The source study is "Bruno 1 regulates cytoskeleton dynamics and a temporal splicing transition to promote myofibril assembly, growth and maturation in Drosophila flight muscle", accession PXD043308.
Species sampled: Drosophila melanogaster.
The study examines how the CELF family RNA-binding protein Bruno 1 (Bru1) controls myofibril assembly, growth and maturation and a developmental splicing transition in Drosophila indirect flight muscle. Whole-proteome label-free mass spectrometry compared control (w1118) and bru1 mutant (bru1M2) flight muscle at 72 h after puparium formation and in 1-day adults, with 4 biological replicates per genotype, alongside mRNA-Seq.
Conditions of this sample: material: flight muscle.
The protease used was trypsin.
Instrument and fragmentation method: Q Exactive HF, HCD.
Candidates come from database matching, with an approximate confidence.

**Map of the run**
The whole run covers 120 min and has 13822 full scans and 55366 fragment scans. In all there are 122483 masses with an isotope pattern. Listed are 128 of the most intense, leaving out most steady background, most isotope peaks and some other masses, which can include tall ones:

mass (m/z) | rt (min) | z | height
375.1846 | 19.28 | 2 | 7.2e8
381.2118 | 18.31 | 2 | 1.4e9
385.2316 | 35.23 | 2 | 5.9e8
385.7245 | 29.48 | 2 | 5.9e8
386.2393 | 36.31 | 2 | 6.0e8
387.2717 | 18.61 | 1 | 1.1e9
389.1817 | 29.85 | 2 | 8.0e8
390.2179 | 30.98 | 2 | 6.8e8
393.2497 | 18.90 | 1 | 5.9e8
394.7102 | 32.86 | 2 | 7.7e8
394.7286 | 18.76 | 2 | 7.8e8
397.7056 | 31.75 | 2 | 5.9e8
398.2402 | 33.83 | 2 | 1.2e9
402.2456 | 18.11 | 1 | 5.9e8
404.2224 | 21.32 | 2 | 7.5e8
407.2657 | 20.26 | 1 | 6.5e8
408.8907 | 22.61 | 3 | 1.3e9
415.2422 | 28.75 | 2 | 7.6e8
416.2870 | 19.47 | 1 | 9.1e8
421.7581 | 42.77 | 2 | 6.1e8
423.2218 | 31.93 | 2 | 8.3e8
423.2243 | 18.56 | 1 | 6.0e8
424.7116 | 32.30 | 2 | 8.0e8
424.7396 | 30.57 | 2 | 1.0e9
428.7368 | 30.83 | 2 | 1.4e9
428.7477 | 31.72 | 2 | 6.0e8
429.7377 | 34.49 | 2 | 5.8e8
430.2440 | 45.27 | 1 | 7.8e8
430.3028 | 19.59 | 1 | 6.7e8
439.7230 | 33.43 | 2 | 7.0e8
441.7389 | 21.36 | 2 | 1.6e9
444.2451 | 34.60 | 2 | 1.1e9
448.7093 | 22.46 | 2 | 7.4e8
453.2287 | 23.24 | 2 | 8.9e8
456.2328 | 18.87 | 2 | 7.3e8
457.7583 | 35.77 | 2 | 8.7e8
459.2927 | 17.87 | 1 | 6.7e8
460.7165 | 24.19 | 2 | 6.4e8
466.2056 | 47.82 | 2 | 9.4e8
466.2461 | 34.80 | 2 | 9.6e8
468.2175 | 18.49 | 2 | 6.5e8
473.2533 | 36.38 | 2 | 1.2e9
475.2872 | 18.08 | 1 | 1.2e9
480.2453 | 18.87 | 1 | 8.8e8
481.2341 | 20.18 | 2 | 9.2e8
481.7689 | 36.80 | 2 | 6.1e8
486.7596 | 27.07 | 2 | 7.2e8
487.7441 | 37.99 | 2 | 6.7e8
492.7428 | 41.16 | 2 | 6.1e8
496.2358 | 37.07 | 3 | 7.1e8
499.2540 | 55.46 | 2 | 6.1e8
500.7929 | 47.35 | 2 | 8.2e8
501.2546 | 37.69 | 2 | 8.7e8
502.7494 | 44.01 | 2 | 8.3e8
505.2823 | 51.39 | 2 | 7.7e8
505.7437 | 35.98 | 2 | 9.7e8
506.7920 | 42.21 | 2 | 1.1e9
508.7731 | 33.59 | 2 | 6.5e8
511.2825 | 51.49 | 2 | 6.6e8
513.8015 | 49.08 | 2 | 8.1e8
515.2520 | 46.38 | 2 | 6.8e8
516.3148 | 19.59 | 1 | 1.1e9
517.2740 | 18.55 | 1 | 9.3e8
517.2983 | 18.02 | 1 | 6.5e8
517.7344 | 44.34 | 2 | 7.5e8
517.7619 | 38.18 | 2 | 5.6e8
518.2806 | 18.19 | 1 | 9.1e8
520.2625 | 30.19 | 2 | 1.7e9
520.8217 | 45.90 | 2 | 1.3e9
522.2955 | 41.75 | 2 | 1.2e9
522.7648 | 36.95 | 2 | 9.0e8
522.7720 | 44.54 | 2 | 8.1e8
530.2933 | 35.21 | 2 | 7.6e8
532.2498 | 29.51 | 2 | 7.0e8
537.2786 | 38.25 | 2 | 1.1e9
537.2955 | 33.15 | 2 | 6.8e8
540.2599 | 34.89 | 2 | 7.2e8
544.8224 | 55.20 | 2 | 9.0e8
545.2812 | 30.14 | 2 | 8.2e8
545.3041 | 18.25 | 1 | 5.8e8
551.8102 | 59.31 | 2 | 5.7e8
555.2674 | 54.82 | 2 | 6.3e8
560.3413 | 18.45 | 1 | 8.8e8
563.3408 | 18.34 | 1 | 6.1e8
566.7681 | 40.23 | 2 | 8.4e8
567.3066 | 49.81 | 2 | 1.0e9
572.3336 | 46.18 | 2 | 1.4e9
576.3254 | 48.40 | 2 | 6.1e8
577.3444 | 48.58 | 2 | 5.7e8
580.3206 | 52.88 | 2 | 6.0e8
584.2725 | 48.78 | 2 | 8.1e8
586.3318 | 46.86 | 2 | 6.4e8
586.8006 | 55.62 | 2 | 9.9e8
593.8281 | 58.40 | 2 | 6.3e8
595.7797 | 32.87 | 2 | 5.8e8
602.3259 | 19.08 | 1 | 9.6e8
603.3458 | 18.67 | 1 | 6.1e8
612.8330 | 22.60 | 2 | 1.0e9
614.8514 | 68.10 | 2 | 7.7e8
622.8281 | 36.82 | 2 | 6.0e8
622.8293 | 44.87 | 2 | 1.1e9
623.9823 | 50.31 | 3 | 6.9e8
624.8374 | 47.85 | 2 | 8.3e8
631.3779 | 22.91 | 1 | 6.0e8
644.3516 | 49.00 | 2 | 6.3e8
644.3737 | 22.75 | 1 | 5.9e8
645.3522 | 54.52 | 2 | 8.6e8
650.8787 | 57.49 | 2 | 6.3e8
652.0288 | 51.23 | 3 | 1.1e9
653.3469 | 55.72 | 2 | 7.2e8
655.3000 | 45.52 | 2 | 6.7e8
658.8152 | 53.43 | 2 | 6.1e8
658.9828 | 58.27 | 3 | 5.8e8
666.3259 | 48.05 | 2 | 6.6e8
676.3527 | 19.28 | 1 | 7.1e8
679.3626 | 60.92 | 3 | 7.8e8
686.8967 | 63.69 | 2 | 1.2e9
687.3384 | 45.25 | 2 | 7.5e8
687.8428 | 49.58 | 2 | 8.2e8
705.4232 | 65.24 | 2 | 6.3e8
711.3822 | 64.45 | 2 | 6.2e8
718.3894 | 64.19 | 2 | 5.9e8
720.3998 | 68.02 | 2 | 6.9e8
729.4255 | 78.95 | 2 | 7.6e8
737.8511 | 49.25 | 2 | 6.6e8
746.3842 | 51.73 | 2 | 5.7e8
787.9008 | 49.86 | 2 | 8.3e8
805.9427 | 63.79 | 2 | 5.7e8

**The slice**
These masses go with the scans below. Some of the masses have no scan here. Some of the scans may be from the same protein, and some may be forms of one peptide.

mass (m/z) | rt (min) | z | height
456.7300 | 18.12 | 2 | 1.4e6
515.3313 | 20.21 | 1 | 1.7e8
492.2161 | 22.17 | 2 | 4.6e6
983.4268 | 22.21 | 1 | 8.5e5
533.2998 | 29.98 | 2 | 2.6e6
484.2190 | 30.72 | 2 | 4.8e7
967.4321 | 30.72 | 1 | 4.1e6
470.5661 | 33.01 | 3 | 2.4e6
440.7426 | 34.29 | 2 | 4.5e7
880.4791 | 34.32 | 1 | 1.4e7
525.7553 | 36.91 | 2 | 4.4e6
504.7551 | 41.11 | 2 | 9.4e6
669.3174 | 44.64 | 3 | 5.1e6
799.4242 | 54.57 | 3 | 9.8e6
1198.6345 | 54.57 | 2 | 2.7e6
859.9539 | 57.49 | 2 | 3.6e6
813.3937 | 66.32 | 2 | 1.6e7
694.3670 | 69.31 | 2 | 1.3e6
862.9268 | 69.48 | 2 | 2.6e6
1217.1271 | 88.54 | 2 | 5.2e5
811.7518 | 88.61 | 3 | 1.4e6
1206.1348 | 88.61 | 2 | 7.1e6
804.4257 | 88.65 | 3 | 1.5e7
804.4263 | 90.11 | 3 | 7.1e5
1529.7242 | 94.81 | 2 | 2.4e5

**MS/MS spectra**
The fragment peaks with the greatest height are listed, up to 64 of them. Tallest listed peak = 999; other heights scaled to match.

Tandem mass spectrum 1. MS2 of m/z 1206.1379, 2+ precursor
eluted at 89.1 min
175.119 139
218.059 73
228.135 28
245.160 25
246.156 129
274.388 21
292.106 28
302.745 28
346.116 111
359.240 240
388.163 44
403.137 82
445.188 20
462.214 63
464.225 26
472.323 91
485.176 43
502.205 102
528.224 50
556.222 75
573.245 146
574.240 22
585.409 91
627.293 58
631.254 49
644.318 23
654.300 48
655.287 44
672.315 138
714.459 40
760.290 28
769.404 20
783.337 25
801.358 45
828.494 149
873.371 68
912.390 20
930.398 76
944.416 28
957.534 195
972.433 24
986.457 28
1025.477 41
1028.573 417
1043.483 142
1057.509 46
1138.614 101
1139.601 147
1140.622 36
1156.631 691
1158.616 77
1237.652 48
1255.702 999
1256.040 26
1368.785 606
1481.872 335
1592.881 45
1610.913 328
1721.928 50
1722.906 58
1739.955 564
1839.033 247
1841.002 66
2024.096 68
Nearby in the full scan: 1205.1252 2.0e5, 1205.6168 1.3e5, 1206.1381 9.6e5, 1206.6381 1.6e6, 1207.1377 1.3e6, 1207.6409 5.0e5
ID: AVGC[Carbamidomethyl]GQVEELIVQAENELILAR [0.99]
Source protein: NADH dehydrogenase (Ubiquinone) 13 kDa B subunit (ND-13B, Q9VTB4)
Peak annotations: 175.119 [y1]; 218.059 [int. GC[Carbamidomethyl]]; 228.135 [b3]; 246.156 [y2]; 346.116 [int. C[Carbamidomethyl]GQ]; 359.240 [y3]; 388.163 [b4]; 403.137 [int. GC[Carbamidomethyl]GQ]; 445.188 [b5]; 472.323 [y4]; 556.222 [b6-NH3]; 573.245 [b6]; 585.409 [y5]; 644.318 [a7]; 654.300 [b7-H2O]; 655.287 [b7-NH3]; 672.315 [b7]; 801.358 [b8]; 828.494 [y7]; 912.390 [b9-H2O]; 930.398 [b9]; 957.534 [y8]; 1025.477 [b10-H2O]; 1028.573 [y9]; 1043.483 [b10]; 1138.614 [y10-H2O]; 1139.601 [y10-NH3]; 1156.631 [y10]; 1255.702 [y11]; 1368.785 [y12]; 1481.872 [y13]; 1610.913 [y14]; 1739.955 [y15]; 1839.033 [y16]; 2024.096 [y18]

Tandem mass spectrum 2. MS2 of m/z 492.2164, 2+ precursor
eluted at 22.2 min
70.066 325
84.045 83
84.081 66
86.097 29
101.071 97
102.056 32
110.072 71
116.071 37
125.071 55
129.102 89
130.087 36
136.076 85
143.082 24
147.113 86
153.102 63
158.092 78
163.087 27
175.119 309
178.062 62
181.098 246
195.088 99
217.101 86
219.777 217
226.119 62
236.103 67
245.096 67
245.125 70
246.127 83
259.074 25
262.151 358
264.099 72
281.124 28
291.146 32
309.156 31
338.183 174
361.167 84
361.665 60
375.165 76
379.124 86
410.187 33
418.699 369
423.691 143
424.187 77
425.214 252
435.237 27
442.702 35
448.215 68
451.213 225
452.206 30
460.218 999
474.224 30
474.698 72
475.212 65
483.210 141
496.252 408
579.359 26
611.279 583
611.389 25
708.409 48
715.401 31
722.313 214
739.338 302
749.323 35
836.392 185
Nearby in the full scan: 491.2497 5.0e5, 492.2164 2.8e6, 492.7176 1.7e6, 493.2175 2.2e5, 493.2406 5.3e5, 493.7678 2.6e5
ID: M[Oxidation]PQDASYR [0.99]
Source protein: NADH dehydrogenase (Ubiquinone) 13 kDa B subunit (ND-13B, Q9VTB4)
Peak annotations: 70.066 [imm. P]; 84.045 [imm. Q-NH3]; 101.071 [imm. Q]; 136.076 [imm. Y]; 158.092 [y1-NH3]; 175.119 [y1]; 181.098 [b2-CH4SO]; 217.101 [a2]; 226.119 [int. PQ]; 245.096 [b2]; 309.156 [b3-CH4SO]; 338.183 [y2]; 361.167 [y6-H2O 2+]; 410.187 [y7-NH3 2+]; 418.699 [y7 2+]; 425.214 [y3]; 460.218 [p-CH4SO 2+]; 483.210 [p-H2O 2+]; 496.252 [y4]; 611.279 [y5]; 722.313 [y6-NH3]; 739.338 [y6]; 836.392 [y7]

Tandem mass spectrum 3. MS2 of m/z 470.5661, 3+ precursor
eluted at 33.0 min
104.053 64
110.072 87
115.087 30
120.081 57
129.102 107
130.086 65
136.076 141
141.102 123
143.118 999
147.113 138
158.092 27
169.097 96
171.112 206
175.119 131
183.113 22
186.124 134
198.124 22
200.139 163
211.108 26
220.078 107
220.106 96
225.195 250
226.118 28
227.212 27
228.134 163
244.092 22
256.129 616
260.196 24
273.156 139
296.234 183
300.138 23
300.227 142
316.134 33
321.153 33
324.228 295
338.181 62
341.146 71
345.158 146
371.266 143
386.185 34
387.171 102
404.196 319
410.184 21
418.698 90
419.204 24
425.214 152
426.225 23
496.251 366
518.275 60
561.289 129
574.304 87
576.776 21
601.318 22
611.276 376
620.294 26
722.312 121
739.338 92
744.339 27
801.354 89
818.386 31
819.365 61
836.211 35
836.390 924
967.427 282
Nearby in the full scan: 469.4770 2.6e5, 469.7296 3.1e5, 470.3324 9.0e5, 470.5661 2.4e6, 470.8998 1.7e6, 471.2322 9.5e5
Compared with scan 2, this peptide measures about 426.26 Da heavier. Recurring here: that scan's y1, y2, y3, y4, y5, y6, y7 and y7 2+.
ID: AVSK[Carbamidomethyl]MPQDASYR [0.90]
Source protein: NADH dehydrogenase (Ubiquinone) 13 kDa B subunit (ND-13B, Q9VTB4)
Peak annotations: 104.053 [imm. M]; 136.076 [imm. Y]; 143.118 [a2]; 158.092 [y1-NH3]; 171.112 [b2]; 175.119 [y1]; 198.124 [int. PQ-CO]; 226.118 [int. PQ]; 244.092 [int. QD]; 273.156 [int. SK[Carbamidomethyl]]; 321.153 [y2-NH3]; 338.181 [y2]; 341.146 [int. PQD]; 386.185 [int. SK[Carbamidomethyl]M-H2O]; 404.196 [int. SK[Carbamidomethyl]M]; 410.184 [y7-NH3 2+]; 418.698 [y7 2+]; 425.214 [y3]; 496.251 [y4]; 574.304 [b5]; 576.776 [y9 2+]; 611.276 [y5]; 620.294 [y10 2+]; 722.312 [y6-NH3]; 739.338 [y6]; 818.386 [y7-H2O]; 819.365 [y7-NH3]; 836.390 [y7]; 967.427 [y8]

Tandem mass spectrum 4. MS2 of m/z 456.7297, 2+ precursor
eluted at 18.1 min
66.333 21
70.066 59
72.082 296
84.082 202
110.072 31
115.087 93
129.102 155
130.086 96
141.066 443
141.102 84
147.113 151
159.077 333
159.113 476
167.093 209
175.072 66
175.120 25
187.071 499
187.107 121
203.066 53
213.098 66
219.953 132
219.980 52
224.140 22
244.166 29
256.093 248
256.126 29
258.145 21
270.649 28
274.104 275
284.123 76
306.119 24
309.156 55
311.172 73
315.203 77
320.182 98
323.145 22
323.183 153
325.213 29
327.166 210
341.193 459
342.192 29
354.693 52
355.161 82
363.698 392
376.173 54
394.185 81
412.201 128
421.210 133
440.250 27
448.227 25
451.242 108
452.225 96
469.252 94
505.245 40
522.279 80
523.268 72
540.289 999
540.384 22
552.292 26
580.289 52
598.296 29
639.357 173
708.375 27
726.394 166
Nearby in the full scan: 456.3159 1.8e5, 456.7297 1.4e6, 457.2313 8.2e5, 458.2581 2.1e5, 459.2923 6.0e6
ID: ADSVAQH[Carbamidomethyl]K [0.90]
Source protein: NADH dehydrogenase (Ubiquinone) 13 kDa B subunit (ND-13B, Q9VTB4)
Peak annotations: 72.082 [imm. V]; 84.082 [imm. K-NH3]; 110.072 [imm. H]; 129.102 [y1-H2O]; 130.086 [y1-NH3]; 147.113 [y1]; 159.077 [a2]; 159.113 [int. SV-CO]; 175.072 [int. DS-CO]; 187.071 [b2]; 187.107 [int. SV]; 203.066 [int. DS]; 256.093 [b3-H2O]; 258.145 [int. SVA]; 270.649 [y4 2+]; 274.104 [b3]; 320.182 [y5 2+]; 323.145 [int. QH[Carbamidomethyl]]; 323.183 [y2-H2O]; 341.193 [y2]; 354.693 [y6-H2O 2+]; 355.161 [b4-H2O]; 363.698 [y6 2+]; 394.185 [int. AQH[Carbamidomethyl]]; 421.210 [y7 2+]; 451.242 [y3-H2O]; 452.225 [y3-NH3]; 469.252 [y3]; 522.279 [y4-H2O]; 523.268 [y4-NH3]; 540.289 [y4]; 639.357 [y5]; 708.375 [y6-H2O]; 726.394 [y6]

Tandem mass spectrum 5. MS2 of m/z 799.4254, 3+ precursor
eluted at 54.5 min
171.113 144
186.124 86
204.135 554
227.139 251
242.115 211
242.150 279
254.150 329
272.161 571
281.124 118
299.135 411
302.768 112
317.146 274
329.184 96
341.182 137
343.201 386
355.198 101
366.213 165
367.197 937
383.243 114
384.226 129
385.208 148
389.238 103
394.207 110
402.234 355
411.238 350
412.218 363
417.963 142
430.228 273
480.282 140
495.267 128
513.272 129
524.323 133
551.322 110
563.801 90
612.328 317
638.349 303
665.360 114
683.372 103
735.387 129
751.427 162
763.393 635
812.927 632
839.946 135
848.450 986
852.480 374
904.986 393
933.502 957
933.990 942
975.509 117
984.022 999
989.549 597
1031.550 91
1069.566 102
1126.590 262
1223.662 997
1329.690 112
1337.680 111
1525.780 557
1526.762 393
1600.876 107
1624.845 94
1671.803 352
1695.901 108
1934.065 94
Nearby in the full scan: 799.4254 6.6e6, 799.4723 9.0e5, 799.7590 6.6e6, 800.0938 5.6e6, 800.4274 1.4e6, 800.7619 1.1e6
ID: ASTGLTGLAVSTNPHHTLSALYGK [0.99]
Source protein: NADH dehydrogenase (Ubiquinone) 13 kDa B subunit (ND-13B, Q9VTB4)
Peak annotations: 171.113 [int. GL]; 186.124 [y2-H2O]; 204.135 [y2]; 242.115 [b3-H2O]; 242.150 [int. GLA]; 254.150 [int. TGL-H2O]; 272.161 [int. TGL]; 299.135 [b4-H2O]; 317.146 [b4]; 329.184 [int. GLTG]; 367.197 [y3]; 402.234 [a5]; 412.218 [b5-H2O]; 430.228 [b5]; 480.282 [y4]; 495.267 [y9 2+]; 513.272 [b6-H2O]; 551.322 [y5]; 563.801 [y10 2+]; 612.328 [y11 2+]; 638.349 [y6]; 683.372 [b8-H2O]; 751.427 [y7]; 763.393 [y14 2+]; 812.927 [y15 2+]; 839.946 [y16-NH3 2+]; 848.450 [y16 2+]; 852.480 [y8]; 904.986 [y17 2+]; 933.502 [y18 2+]; 975.509 [y19-NH3 2+]; 984.022 [y19 2+]; 989.549 [y9]; 1031.550 [y20-H2O 2+]; 1126.590 [y10]; 1223.662 [y11]; 1337.680 [y12]; 1525.780 [y14]; 1526.762 [b16-H2O]; 1624.845 [y15]; 1695.901 [y16]

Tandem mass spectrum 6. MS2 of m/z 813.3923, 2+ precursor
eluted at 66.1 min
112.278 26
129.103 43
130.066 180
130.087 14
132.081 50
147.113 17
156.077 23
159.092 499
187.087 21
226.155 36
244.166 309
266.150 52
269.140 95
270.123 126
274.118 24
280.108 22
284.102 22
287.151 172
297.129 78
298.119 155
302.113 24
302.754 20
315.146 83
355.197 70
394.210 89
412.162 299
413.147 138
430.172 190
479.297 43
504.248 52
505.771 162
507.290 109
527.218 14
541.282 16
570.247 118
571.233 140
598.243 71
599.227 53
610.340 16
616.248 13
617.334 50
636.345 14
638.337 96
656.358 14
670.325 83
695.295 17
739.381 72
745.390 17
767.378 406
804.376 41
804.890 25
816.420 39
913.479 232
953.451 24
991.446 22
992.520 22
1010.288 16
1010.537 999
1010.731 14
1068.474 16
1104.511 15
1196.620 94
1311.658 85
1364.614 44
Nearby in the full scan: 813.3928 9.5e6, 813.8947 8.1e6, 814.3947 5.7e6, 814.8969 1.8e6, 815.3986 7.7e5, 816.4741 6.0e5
ID: QWDWPPAQIMEPK [0.99]
Source protein: NADH dehydrogenase (Ubiquinone) 13 kDa B subunit (ND-13B, Q9VTB4)
Peak annotations: 129.103 [y1-H2O]; 130.087 [y1-NH3]; 147.113 [y1]; 159.092 [imm. W]; 226.155 [y2-H2O]; 244.166 [y2]; 266.150 [int. PPA]; 274.118 [int. WD-CO]; 287.151 [a2]; 298.119 [b2-NH3]; 302.113 [int. WD]; 315.146 [b2]; 355.197 [y3-H2O]; 394.210 [int. PPAQ]; 412.162 [b3-H2O]; 413.147 [b3-NH3]; 430.172 [b3]; 504.248 [y4]; 505.771 [y9 2+]; 507.290 [int. PPAQI]; 541.282 [int. PAQIM]; 598.243 [b4-H2O]; 599.227 [b4-NH3]; 616.248 [b4]; 617.334 [y5]; 638.337 [int. PPAQIM]; 670.325 [int. PAQIME]; 695.295 [b5-H2O]; 745.390 [y6]; 804.890 [p-NH3 2+]; 816.420 [y7]; 913.479 [y8]; 991.446 [b8-H2O]; 992.520 [y9-H2O]; 1010.537 [y9]; 1196.620 [y10]; 1311.658 [y11]; 1364.614 [b11-H2O]

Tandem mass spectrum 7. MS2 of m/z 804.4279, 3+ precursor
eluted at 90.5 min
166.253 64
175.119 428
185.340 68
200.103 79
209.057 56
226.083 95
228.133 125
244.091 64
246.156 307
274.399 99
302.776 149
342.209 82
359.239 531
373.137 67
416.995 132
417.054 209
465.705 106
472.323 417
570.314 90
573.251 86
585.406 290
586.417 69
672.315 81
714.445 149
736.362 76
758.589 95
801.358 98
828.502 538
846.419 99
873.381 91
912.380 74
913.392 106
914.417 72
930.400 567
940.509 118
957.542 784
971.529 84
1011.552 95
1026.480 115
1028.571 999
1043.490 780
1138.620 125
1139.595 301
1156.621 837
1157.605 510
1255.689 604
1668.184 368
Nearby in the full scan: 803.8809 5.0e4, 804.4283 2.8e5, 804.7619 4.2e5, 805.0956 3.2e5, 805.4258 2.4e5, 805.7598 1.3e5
Same neutral mass as scan 1, in a different charge state. The peaks in common include scan 1's y3, y4, y5, y7, y8, y9, y10 and y11.
ID: AVGC[Carbamidomethyl]GQVEELIVQAENELILAR [0.99]
Source protein: NADH dehydrogenase (Ubiquinone) 13 kDa B subunit (ND-13B, Q9VTB4)
Peak annotations: 175.119 [y1]; 200.103 [int. QA]; 226.083 [int. EN-H2O]; 228.133 [b3]; 244.091 [int. EN]; 246.156 [y2]; 342.209 [y3-NH3]; 359.239 [y3]; 373.137 [int. ENE]; 472.323 [y4]; 570.314 [y10-NH3 2+]; 573.251 [b6]; 585.406 [y5]; 672.315 [b7]; 714.445 [y6]; 801.358 [b8]; 828.502 [y7]; 912.380 [b9-H2O]; 930.400 [b9]; 940.509 [y8-NH3]; 957.542 [y8]; 1011.552 [y9-NH3]; 1028.571 [y9]; 1043.490 [b10]; 1138.620 [y10-H2O]; 1139.595 [y10-NH3]; 1156.621 [y10]; 1255.689 [y11]

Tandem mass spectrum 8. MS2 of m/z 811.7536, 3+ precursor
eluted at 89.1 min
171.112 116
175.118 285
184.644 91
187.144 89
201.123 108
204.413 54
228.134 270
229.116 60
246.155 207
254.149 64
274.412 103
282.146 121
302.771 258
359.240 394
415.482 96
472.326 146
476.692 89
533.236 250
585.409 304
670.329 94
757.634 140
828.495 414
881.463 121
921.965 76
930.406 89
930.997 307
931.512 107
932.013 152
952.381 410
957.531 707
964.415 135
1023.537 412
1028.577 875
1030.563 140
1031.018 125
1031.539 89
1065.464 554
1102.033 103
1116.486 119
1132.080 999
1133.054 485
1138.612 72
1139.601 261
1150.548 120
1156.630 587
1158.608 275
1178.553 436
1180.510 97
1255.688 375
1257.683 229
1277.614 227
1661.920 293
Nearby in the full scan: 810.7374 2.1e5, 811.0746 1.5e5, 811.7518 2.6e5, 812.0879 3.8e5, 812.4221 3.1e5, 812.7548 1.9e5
Relative to scan 7, this peptide measures about 21.98 Da heavier. The peaks in common include that scan's y3, y4, y5, y7, y8, y9, y10 and y11. Shifted by that mass: scan 7's b9 to 952.381, b10 to 1065.464.
ID: AVGC[Carbamidomethyl]GQVEELIVQAENELILAR with a sodium ion in place of a proton (+21.982 Da) (unlocalised) [0.90]
Source protein: NADH dehydrogenase (Ubiquinone) 13 kDa B subunit (ND-13B, Q9VTB4)
Peak annotations: 171.112 [b2]; 175.118 [y1]; 228.134 [b3]; 246.155 [y2]; 359.240 [y3]; 472.326 [y4]; 585.409 [y5]; 828.495 [y7]; 881.463 [y15 2+]; 930.997 [y16 2+]; 952.381 [b9]; 957.531 [y8]; 1023.537 [y18 2+]; 1028.577 [y9]; 1065.464 [b10]; 1132.080 [y20 2+]; 1138.612 [y10-H2O]; 1139.601 [y10-NH3]; 1150.548 [a11]; 1156.630 [y10]; 1178.553 [b11]; 1255.688 [y11]; 1277.614 [b12]

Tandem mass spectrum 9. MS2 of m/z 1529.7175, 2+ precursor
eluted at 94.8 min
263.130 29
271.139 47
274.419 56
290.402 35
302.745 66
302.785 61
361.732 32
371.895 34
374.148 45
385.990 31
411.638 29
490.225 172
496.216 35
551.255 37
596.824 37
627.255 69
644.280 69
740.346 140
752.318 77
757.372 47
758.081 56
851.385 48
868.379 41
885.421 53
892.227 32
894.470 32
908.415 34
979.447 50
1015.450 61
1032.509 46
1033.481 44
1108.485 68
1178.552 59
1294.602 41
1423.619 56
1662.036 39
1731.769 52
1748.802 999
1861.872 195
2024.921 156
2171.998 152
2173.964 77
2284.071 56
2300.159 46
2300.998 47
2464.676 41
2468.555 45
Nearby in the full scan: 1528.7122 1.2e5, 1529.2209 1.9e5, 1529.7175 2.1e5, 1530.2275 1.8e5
ID: NGVQNMLQFYIPEVESVEQVFDEADR as its M+2 isotope [0.98]
Source protein: NFU1 iron-sulfur cluster scaffold homolog, mitochondrial (CG32500, Q8SY96)
Peak annotations: 271.139 [b3]; 374.148 [int. QNM]; 490.225 [y4]; 496.216 [b5-NH3]; 627.255 [b6-NH3]; 644.280 [b6]; 740.346 [b7-NH3]; 752.318 [y6]; 757.372 [b7]; 851.385 [y7]; 885.421 [b8]; 979.447 [y8]; 1015.450 [b9-NH3]; 1108.485 [y9]; 1294.602 [y11]; 1423.619 [y12]; 1731.769 [y15-NH3]; 1748.802 [y15]; 1861.872 [y16]; 2024.921 [y17]; 2171.998 [y18]

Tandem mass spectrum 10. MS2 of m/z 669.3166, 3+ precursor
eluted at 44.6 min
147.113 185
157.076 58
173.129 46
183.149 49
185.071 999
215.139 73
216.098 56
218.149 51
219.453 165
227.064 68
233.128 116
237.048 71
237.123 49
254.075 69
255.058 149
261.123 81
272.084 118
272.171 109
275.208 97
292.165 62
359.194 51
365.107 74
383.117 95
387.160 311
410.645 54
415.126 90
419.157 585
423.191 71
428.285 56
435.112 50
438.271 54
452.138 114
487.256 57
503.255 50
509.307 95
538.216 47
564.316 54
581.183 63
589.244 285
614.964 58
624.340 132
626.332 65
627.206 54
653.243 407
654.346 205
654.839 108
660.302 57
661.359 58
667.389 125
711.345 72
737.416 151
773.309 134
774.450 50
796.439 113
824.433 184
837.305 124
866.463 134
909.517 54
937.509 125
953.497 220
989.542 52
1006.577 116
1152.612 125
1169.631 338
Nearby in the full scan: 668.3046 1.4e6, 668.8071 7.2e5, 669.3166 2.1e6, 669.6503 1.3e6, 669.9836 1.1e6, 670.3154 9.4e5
ID: GN[Deamidated]TYDFPNGTTAHNSPLAK [0.20] or GNTYDFPN[Deamidated]GTTAHNSPLAK [0.05] or other [0.75]
Source protein: NFU1 iron-sulfur cluster scaffold homolog, mitochondrial (CG32500, Q8SY96), if the peptide is right
Peak annotations (first sequence): 147.113 [y1]; 218.149 [y2]; 419.157 [b4-H2O]; 428.285 [y4]; 654.346 [y13 2+]

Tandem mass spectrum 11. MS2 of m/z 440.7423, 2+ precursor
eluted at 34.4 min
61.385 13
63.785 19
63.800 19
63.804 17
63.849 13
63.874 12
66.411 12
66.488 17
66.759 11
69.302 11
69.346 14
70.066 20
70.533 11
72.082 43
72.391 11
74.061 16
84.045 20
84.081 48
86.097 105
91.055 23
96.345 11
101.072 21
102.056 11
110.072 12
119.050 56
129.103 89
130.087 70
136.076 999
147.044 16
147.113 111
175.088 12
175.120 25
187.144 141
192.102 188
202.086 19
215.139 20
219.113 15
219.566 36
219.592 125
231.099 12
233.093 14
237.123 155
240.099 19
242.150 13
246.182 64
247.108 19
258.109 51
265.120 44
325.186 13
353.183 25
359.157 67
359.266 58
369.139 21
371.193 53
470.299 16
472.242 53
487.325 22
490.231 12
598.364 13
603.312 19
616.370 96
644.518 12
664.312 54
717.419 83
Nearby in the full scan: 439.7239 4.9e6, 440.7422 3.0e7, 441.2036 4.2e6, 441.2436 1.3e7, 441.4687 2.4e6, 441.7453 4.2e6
ID: YTEQLVK [0.99]
Source protein: NADH dehydrogenase (Ubiquinone) 13 kDa B subunit (ND-13B, Q9VTB4)
Peak annotations: 72.082 [imm. V]; 74.061 [imm. T]; 84.045 [imm. E-H2O]; 84.081 [imm. K-NH3]; 86.097 [imm. L/I]; 101.072 [imm. Q]; 102.056 [imm. E]; 129.103 [y1-H2O]; 130.087 [y1-NH3]; 136.076 [imm. Y]; 147.113 [y1]; 231.099 [int. TE]; 237.123 [a2]; 240.099 [int. EQ-H2O]; 242.150 [int. QL]; 246.182 [y2]; 247.108 [b2-H2O]; 258.109 [int. EQ]; 265.120 [b2]; 353.183 [int. EQL-H2O]; 359.157 [int. TEQ]; 359.266 [y3]; 371.193 [int. EQL]; 470.299 [y4-NH3]; 472.242 [int. TEQL]; 487.325 [y4]; 598.364 [y5-H2O]; 616.370 [y5]; 717.419 [y6]

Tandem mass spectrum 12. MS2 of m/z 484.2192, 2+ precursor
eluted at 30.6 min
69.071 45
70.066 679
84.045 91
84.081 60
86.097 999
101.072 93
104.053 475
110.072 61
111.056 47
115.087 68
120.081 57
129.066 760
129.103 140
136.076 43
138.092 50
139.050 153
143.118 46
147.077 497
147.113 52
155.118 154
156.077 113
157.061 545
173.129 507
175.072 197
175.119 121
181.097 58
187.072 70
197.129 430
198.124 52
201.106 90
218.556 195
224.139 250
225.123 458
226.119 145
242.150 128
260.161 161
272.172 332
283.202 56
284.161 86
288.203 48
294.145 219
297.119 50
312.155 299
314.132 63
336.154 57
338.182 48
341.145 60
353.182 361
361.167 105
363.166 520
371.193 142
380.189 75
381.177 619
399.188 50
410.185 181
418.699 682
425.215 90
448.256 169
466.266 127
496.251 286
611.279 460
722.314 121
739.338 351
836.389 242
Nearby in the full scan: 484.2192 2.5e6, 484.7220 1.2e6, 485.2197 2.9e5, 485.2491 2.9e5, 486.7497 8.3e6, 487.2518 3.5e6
Against scan 2, this peptide measures about 15.99 Da lighter. Shared peaks include scan 2's y1, y2, y3, y4, y5, y6, y7 and y7 2+.
ID: MPQDASYR [0.99]
Source protein: NADH dehydrogenase (Ubiquinone) 13 kDa B subunit (ND-13B, Q9VTB4)
Peak annotations: 70.066 [imm. P]; 84.045 [imm. Q-NH3]; 101.072 [imm. Q]; 104.053 [imm. M]; 136.076 [imm. Y]; 175.119 [y1]; 201.106 [a2]; 338.182 [y2]; 341.145 [int. PQD]; 361.167 [y6-H2O 2+]; 410.185 [y7-NH3 2+]; 418.699 [y7 2+]; 425.215 [y3]; 496.251 [y4]; 611.279 [y5]; 722.314 [y6-NH3]; 739.338 [y6]; 836.389 [y7]

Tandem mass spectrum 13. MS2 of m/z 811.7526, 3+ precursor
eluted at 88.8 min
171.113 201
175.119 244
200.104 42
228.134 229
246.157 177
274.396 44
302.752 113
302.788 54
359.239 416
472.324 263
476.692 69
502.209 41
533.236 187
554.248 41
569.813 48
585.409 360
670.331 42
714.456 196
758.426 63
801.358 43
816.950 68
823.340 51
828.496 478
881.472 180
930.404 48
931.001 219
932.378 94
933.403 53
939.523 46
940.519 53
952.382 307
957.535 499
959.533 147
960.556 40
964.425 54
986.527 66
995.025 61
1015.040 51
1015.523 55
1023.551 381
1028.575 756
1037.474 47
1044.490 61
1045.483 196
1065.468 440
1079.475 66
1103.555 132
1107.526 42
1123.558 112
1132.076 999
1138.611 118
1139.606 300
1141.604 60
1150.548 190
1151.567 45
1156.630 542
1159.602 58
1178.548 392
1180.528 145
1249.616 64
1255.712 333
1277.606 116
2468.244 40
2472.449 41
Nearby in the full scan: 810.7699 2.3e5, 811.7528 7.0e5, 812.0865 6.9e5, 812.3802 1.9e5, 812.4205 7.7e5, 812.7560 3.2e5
The same precursor as scan 8 and at about the same time. A modification may sit on another residue here, which would move the fragments between the two sites. The peaks in common include scan 8's y8, y9, y10, y11, y15 2+, y16 2+, y18 2+ and y20 2+.
ID: AVGC[Carbamidomethyl]GQVEELIVQAENELILAR and a sodium ion in place of a proton (+21.982 Da), position not fixed by the fragments [0.90]
Source protein: NADH dehydrogenase (Ubiquinone) 13 kDa B subunit (ND-13B, Q9VTB4)
Peak annotations: 171.113 [b2]; 175.119 [y1]; 200.104 [int. QA]; 228.134 [b3]; 246.157 [y2]; 359.239 [y3]; 472.324 [y4]; 569.813 [y10-H2O 2+]; 585.409 [y5]; 714.456 [y6]; 801.358 [b8]; 816.950 [y14 2+]; 828.496 [y7]; 881.472 [y15 2+]; 931.001 [y16 2+]; 939.523 [y8-H2O]; 940.519 [y8-NH3]; 952.382 [b9]; 957.535 [y8]; 986.527 [y17-NH3 2+]; 995.025 [y17 2+]; 1015.040 [y18-NH3 2+]; 1023.551 [y18 2+]; 1028.575 [y9]; 1037.474 [a10]; 1065.468 [b10]; 1103.555 [y19 2+]; 1123.558 [y20-NH3 2+]; 1132.076 [y20 2+]; 1138.611 [y10-H2O]; 1139.606 [y10-NH3]; 1150.548 [a11]; 1156.630 [y10]; 1178.548 [b11]; 1249.616 [a12]; 1255.712 [y11]; 1277.606 [b12]

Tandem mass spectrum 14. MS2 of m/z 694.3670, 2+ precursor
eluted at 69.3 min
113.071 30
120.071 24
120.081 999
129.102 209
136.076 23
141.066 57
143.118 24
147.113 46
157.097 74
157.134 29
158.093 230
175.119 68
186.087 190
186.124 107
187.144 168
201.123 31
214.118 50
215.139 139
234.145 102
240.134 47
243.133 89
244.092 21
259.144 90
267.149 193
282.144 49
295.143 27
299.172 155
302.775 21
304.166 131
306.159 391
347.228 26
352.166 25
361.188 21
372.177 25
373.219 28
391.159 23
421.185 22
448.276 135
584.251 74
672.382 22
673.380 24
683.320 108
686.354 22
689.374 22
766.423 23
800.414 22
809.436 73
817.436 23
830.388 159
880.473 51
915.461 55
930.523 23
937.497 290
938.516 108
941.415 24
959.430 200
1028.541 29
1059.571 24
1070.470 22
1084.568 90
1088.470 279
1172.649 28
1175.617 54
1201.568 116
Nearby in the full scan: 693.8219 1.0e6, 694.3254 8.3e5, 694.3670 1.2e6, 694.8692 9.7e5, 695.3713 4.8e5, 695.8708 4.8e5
ID: GVFFGADFVTISK [0.99]
Source protein: NFU1 iron-sulfur cluster scaffold homolog, mitochondrial (CG32500, Q8SY96)
Peak annotations: 120.081 [imm. F]; 129.102 [a2]; 147.113 [y1]; 157.097 [b2]; 234.145 [y2]; 244.092 [int. GAD]; 304.166 [b3]; 347.228 [y3]; 352.166 [int. FFG]; 391.159 [int. FGAD]; 448.276 [y4]; 809.436 [y7]; 880.473 [y8]; 937.497 [y9]; 1084.568 [y10]
Likely also present: NALEEFVYDMR/2 at m/z 693.82, with 175.119 [y1]; 186.087 [b2]; 299.172 [b3]; 306.159 [y2]; 421.185 [y3]; 584.251 [y4]; 683.320 [y5]; 830.388 [y6]; 959.430 [y7]; 1088.470 [y8]

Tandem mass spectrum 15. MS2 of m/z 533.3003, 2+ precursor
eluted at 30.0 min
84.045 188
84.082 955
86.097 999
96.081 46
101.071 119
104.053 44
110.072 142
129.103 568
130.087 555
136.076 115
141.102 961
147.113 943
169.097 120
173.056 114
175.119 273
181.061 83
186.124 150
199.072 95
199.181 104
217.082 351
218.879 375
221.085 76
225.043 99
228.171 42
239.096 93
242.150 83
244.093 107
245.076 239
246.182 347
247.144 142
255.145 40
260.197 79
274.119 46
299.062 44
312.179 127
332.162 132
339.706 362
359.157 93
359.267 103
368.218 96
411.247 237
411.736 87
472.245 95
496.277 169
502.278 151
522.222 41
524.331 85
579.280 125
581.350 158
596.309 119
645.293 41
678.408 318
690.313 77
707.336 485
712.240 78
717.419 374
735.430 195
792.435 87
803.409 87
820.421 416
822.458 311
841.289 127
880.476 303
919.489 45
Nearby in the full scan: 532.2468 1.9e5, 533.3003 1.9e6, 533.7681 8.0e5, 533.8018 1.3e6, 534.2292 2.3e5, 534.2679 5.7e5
Relative to scan 11, this peptide measures about 185.12 Da heavier. Recurring here: that scan's y1, y2, y3 and y6.
ID: K[Carbamidomethyl]YTEQLVK [0.85] or other [0.15]
Source protein: NADH dehydrogenase (Ubiquinone) 13 kDa B subunit (ND-13B, Q9VTB4)
Peak annotations: 84.045 [imm. E-H2O]; 84.082 [imm. K-NH3]; 86.097 [imm. L/I]; 101.071 [imm. Q]; 129.103 [y1-H2O]; 130.087 [y1-NH3]; 136.076 [imm. Y]; 147.113 [y1]; 228.171 [y2-H2O]; 246.182 [y2]; 332.162 [b2-NH3]; 359.157 [int. TEQ]; 359.267 [y3]; 522.222 [int. YTEQ]; 579.280 [b4]; 690.313 [b5-NH3]; 707.336 [b5]; 717.419 [y6]; 820.421 [b6]; 880.476 [y7]; 919.489 [b7]

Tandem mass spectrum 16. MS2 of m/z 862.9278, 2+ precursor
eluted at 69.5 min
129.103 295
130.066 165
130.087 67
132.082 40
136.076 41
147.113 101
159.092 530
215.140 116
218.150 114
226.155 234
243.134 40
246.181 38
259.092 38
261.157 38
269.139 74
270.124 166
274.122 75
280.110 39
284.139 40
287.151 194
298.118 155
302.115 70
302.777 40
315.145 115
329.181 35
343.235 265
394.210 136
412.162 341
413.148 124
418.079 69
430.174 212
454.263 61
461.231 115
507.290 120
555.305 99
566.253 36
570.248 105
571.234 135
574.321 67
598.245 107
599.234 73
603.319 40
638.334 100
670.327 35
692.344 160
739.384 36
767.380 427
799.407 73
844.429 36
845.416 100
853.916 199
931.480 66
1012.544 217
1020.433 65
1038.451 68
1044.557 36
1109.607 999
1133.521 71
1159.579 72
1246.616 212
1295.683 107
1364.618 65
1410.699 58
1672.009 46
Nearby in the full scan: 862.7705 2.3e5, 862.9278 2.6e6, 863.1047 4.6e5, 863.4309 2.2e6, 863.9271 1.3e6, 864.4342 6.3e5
Against scan 6, the neutral mass is about 99.07 Da heavier. Recurring here: that scan's b2 and b3. Shifted by that mass: that scan's y1 to 246.181 (y2 here), y2 to 343.235 (y3 here), y4 to 603.319 (y5 here), y8 to 1012.544 (y9 here), y9 to 1109.607 (y10 here).
ID: QWDWPPAQIMEPKV [0.99]
Source protein: NADH dehydrogenase (Ubiquinone) 13 kDa B subunit (ND-13B, Q9VTB4)
Peak annotations: 159.092 [imm. W]; 226.155 [int. PK]; 246.181 [y2]; 284.139 [int. WP]; 287.151 [a2]; 298.118 [b2-NH3]; 302.115 [int. WD]; 315.145 [b2]; 343.235 [y3]; 394.210 [int. PPAQ]; 412.162 [b3-H2O]; 413.148 [b3-NH3]; 430.174 [b3]; 454.263 [y4-H2O]; 507.290 [int. PPAQI]; 555.305 [y10 2+]; 598.245 [b4-H2O]; 599.234 [b4-NH3]; 603.319 [y5]; 638.334 [int. PPAQIM]; 670.327 [int. PAQIME]; 853.916 [p-H2O 2+]; 1012.544 [y9]; 1109.607 [y10]; 1295.683 [y11]; 1364.618 [b11-H2O]; 1410.699 [y12]

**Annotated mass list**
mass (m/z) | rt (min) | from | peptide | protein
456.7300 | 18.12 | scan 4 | ADSVAQH[Carbamidomethyl]K | ND-13B
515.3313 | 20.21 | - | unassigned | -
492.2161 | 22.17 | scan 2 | M[Oxidation]PQDASYR | ND-13B
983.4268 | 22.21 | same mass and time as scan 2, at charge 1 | M[Oxidation]PQDASYR | ND-13B
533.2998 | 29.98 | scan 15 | K[Carbamidomethyl]YTEQLVK | ND-13B
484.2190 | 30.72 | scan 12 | MPQDASYR | ND-13B
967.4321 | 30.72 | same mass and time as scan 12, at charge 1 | MPQDASYR | ND-13B
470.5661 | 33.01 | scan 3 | AVSK[Carbamidomethyl]MPQDASYR | ND-13B
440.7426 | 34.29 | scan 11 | YTEQLVK | ND-13B
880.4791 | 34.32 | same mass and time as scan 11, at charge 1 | YTEQLVK | ND-13B
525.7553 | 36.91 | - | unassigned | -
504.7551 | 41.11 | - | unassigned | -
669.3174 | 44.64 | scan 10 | GN[Deamidated]TYDFPNGTTAHNSPLAK (only a guess) | CG32500, if the peptide is right
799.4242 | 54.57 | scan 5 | ASTGLTGLAVSTNPHHTLSALYGK | ND-13B
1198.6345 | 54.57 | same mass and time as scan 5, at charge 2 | ASTGLTGLAVSTNPHHTLSALYGK | ND-13B
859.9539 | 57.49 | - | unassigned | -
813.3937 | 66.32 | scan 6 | QWDWPPAQIMEPK | ND-13B
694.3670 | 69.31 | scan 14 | GVFFGADFVTISK | CG32500
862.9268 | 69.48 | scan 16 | QWDWPPAQIMEPKV | ND-13B
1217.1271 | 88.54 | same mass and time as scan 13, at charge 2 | AVGC[Carbamidomethyl]GQVEELIVQAENELILAR + a sodium ion in place of a proton (+21.982 Da) (site open) | ND-13B
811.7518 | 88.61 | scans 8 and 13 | AVGC[Carbamidomethyl]GQVEELIVQAENELILAR with a sodium ion in place of a proton (+21.982 Da); the site is not settled | ND-13B
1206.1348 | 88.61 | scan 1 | AVGC[Carbamidomethyl]GQVEELIVQAENELILAR | ND-13B
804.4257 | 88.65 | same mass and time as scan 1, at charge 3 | AVGC[Carbamidomethyl]GQVEELIVQAENELILAR | ND-13B
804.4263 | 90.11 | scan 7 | AVGC[Carbamidomethyl]GQVEELIVQAENELILAR | ND-13B
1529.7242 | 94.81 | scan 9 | NGVQNMLQFYIPEVESVEQVFDEADR as its M+2 isotope | CG32500

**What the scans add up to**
- Scans 1, 2, 3, 4, 5, 6, 7, 8, 11, 12, 13, 15 and 16: 9 peptides of NADH dehydrogenase (Ubiquinone) 13 kDa B subunit (ND-13B, Q9VTB4). These scans cover residues 7-30, 34-53, 56-63, 71-92 and 111-124 of its 124 residues.
- Scans 9 and 14: 2 peptides of NFU1 iron-sulfur cluster scaffold homolog, mitochondrial (CG32500, Q8SY96). These scans cover residues 120-132 and 231-256 of its 283 residues. Scan 10 may belong here too.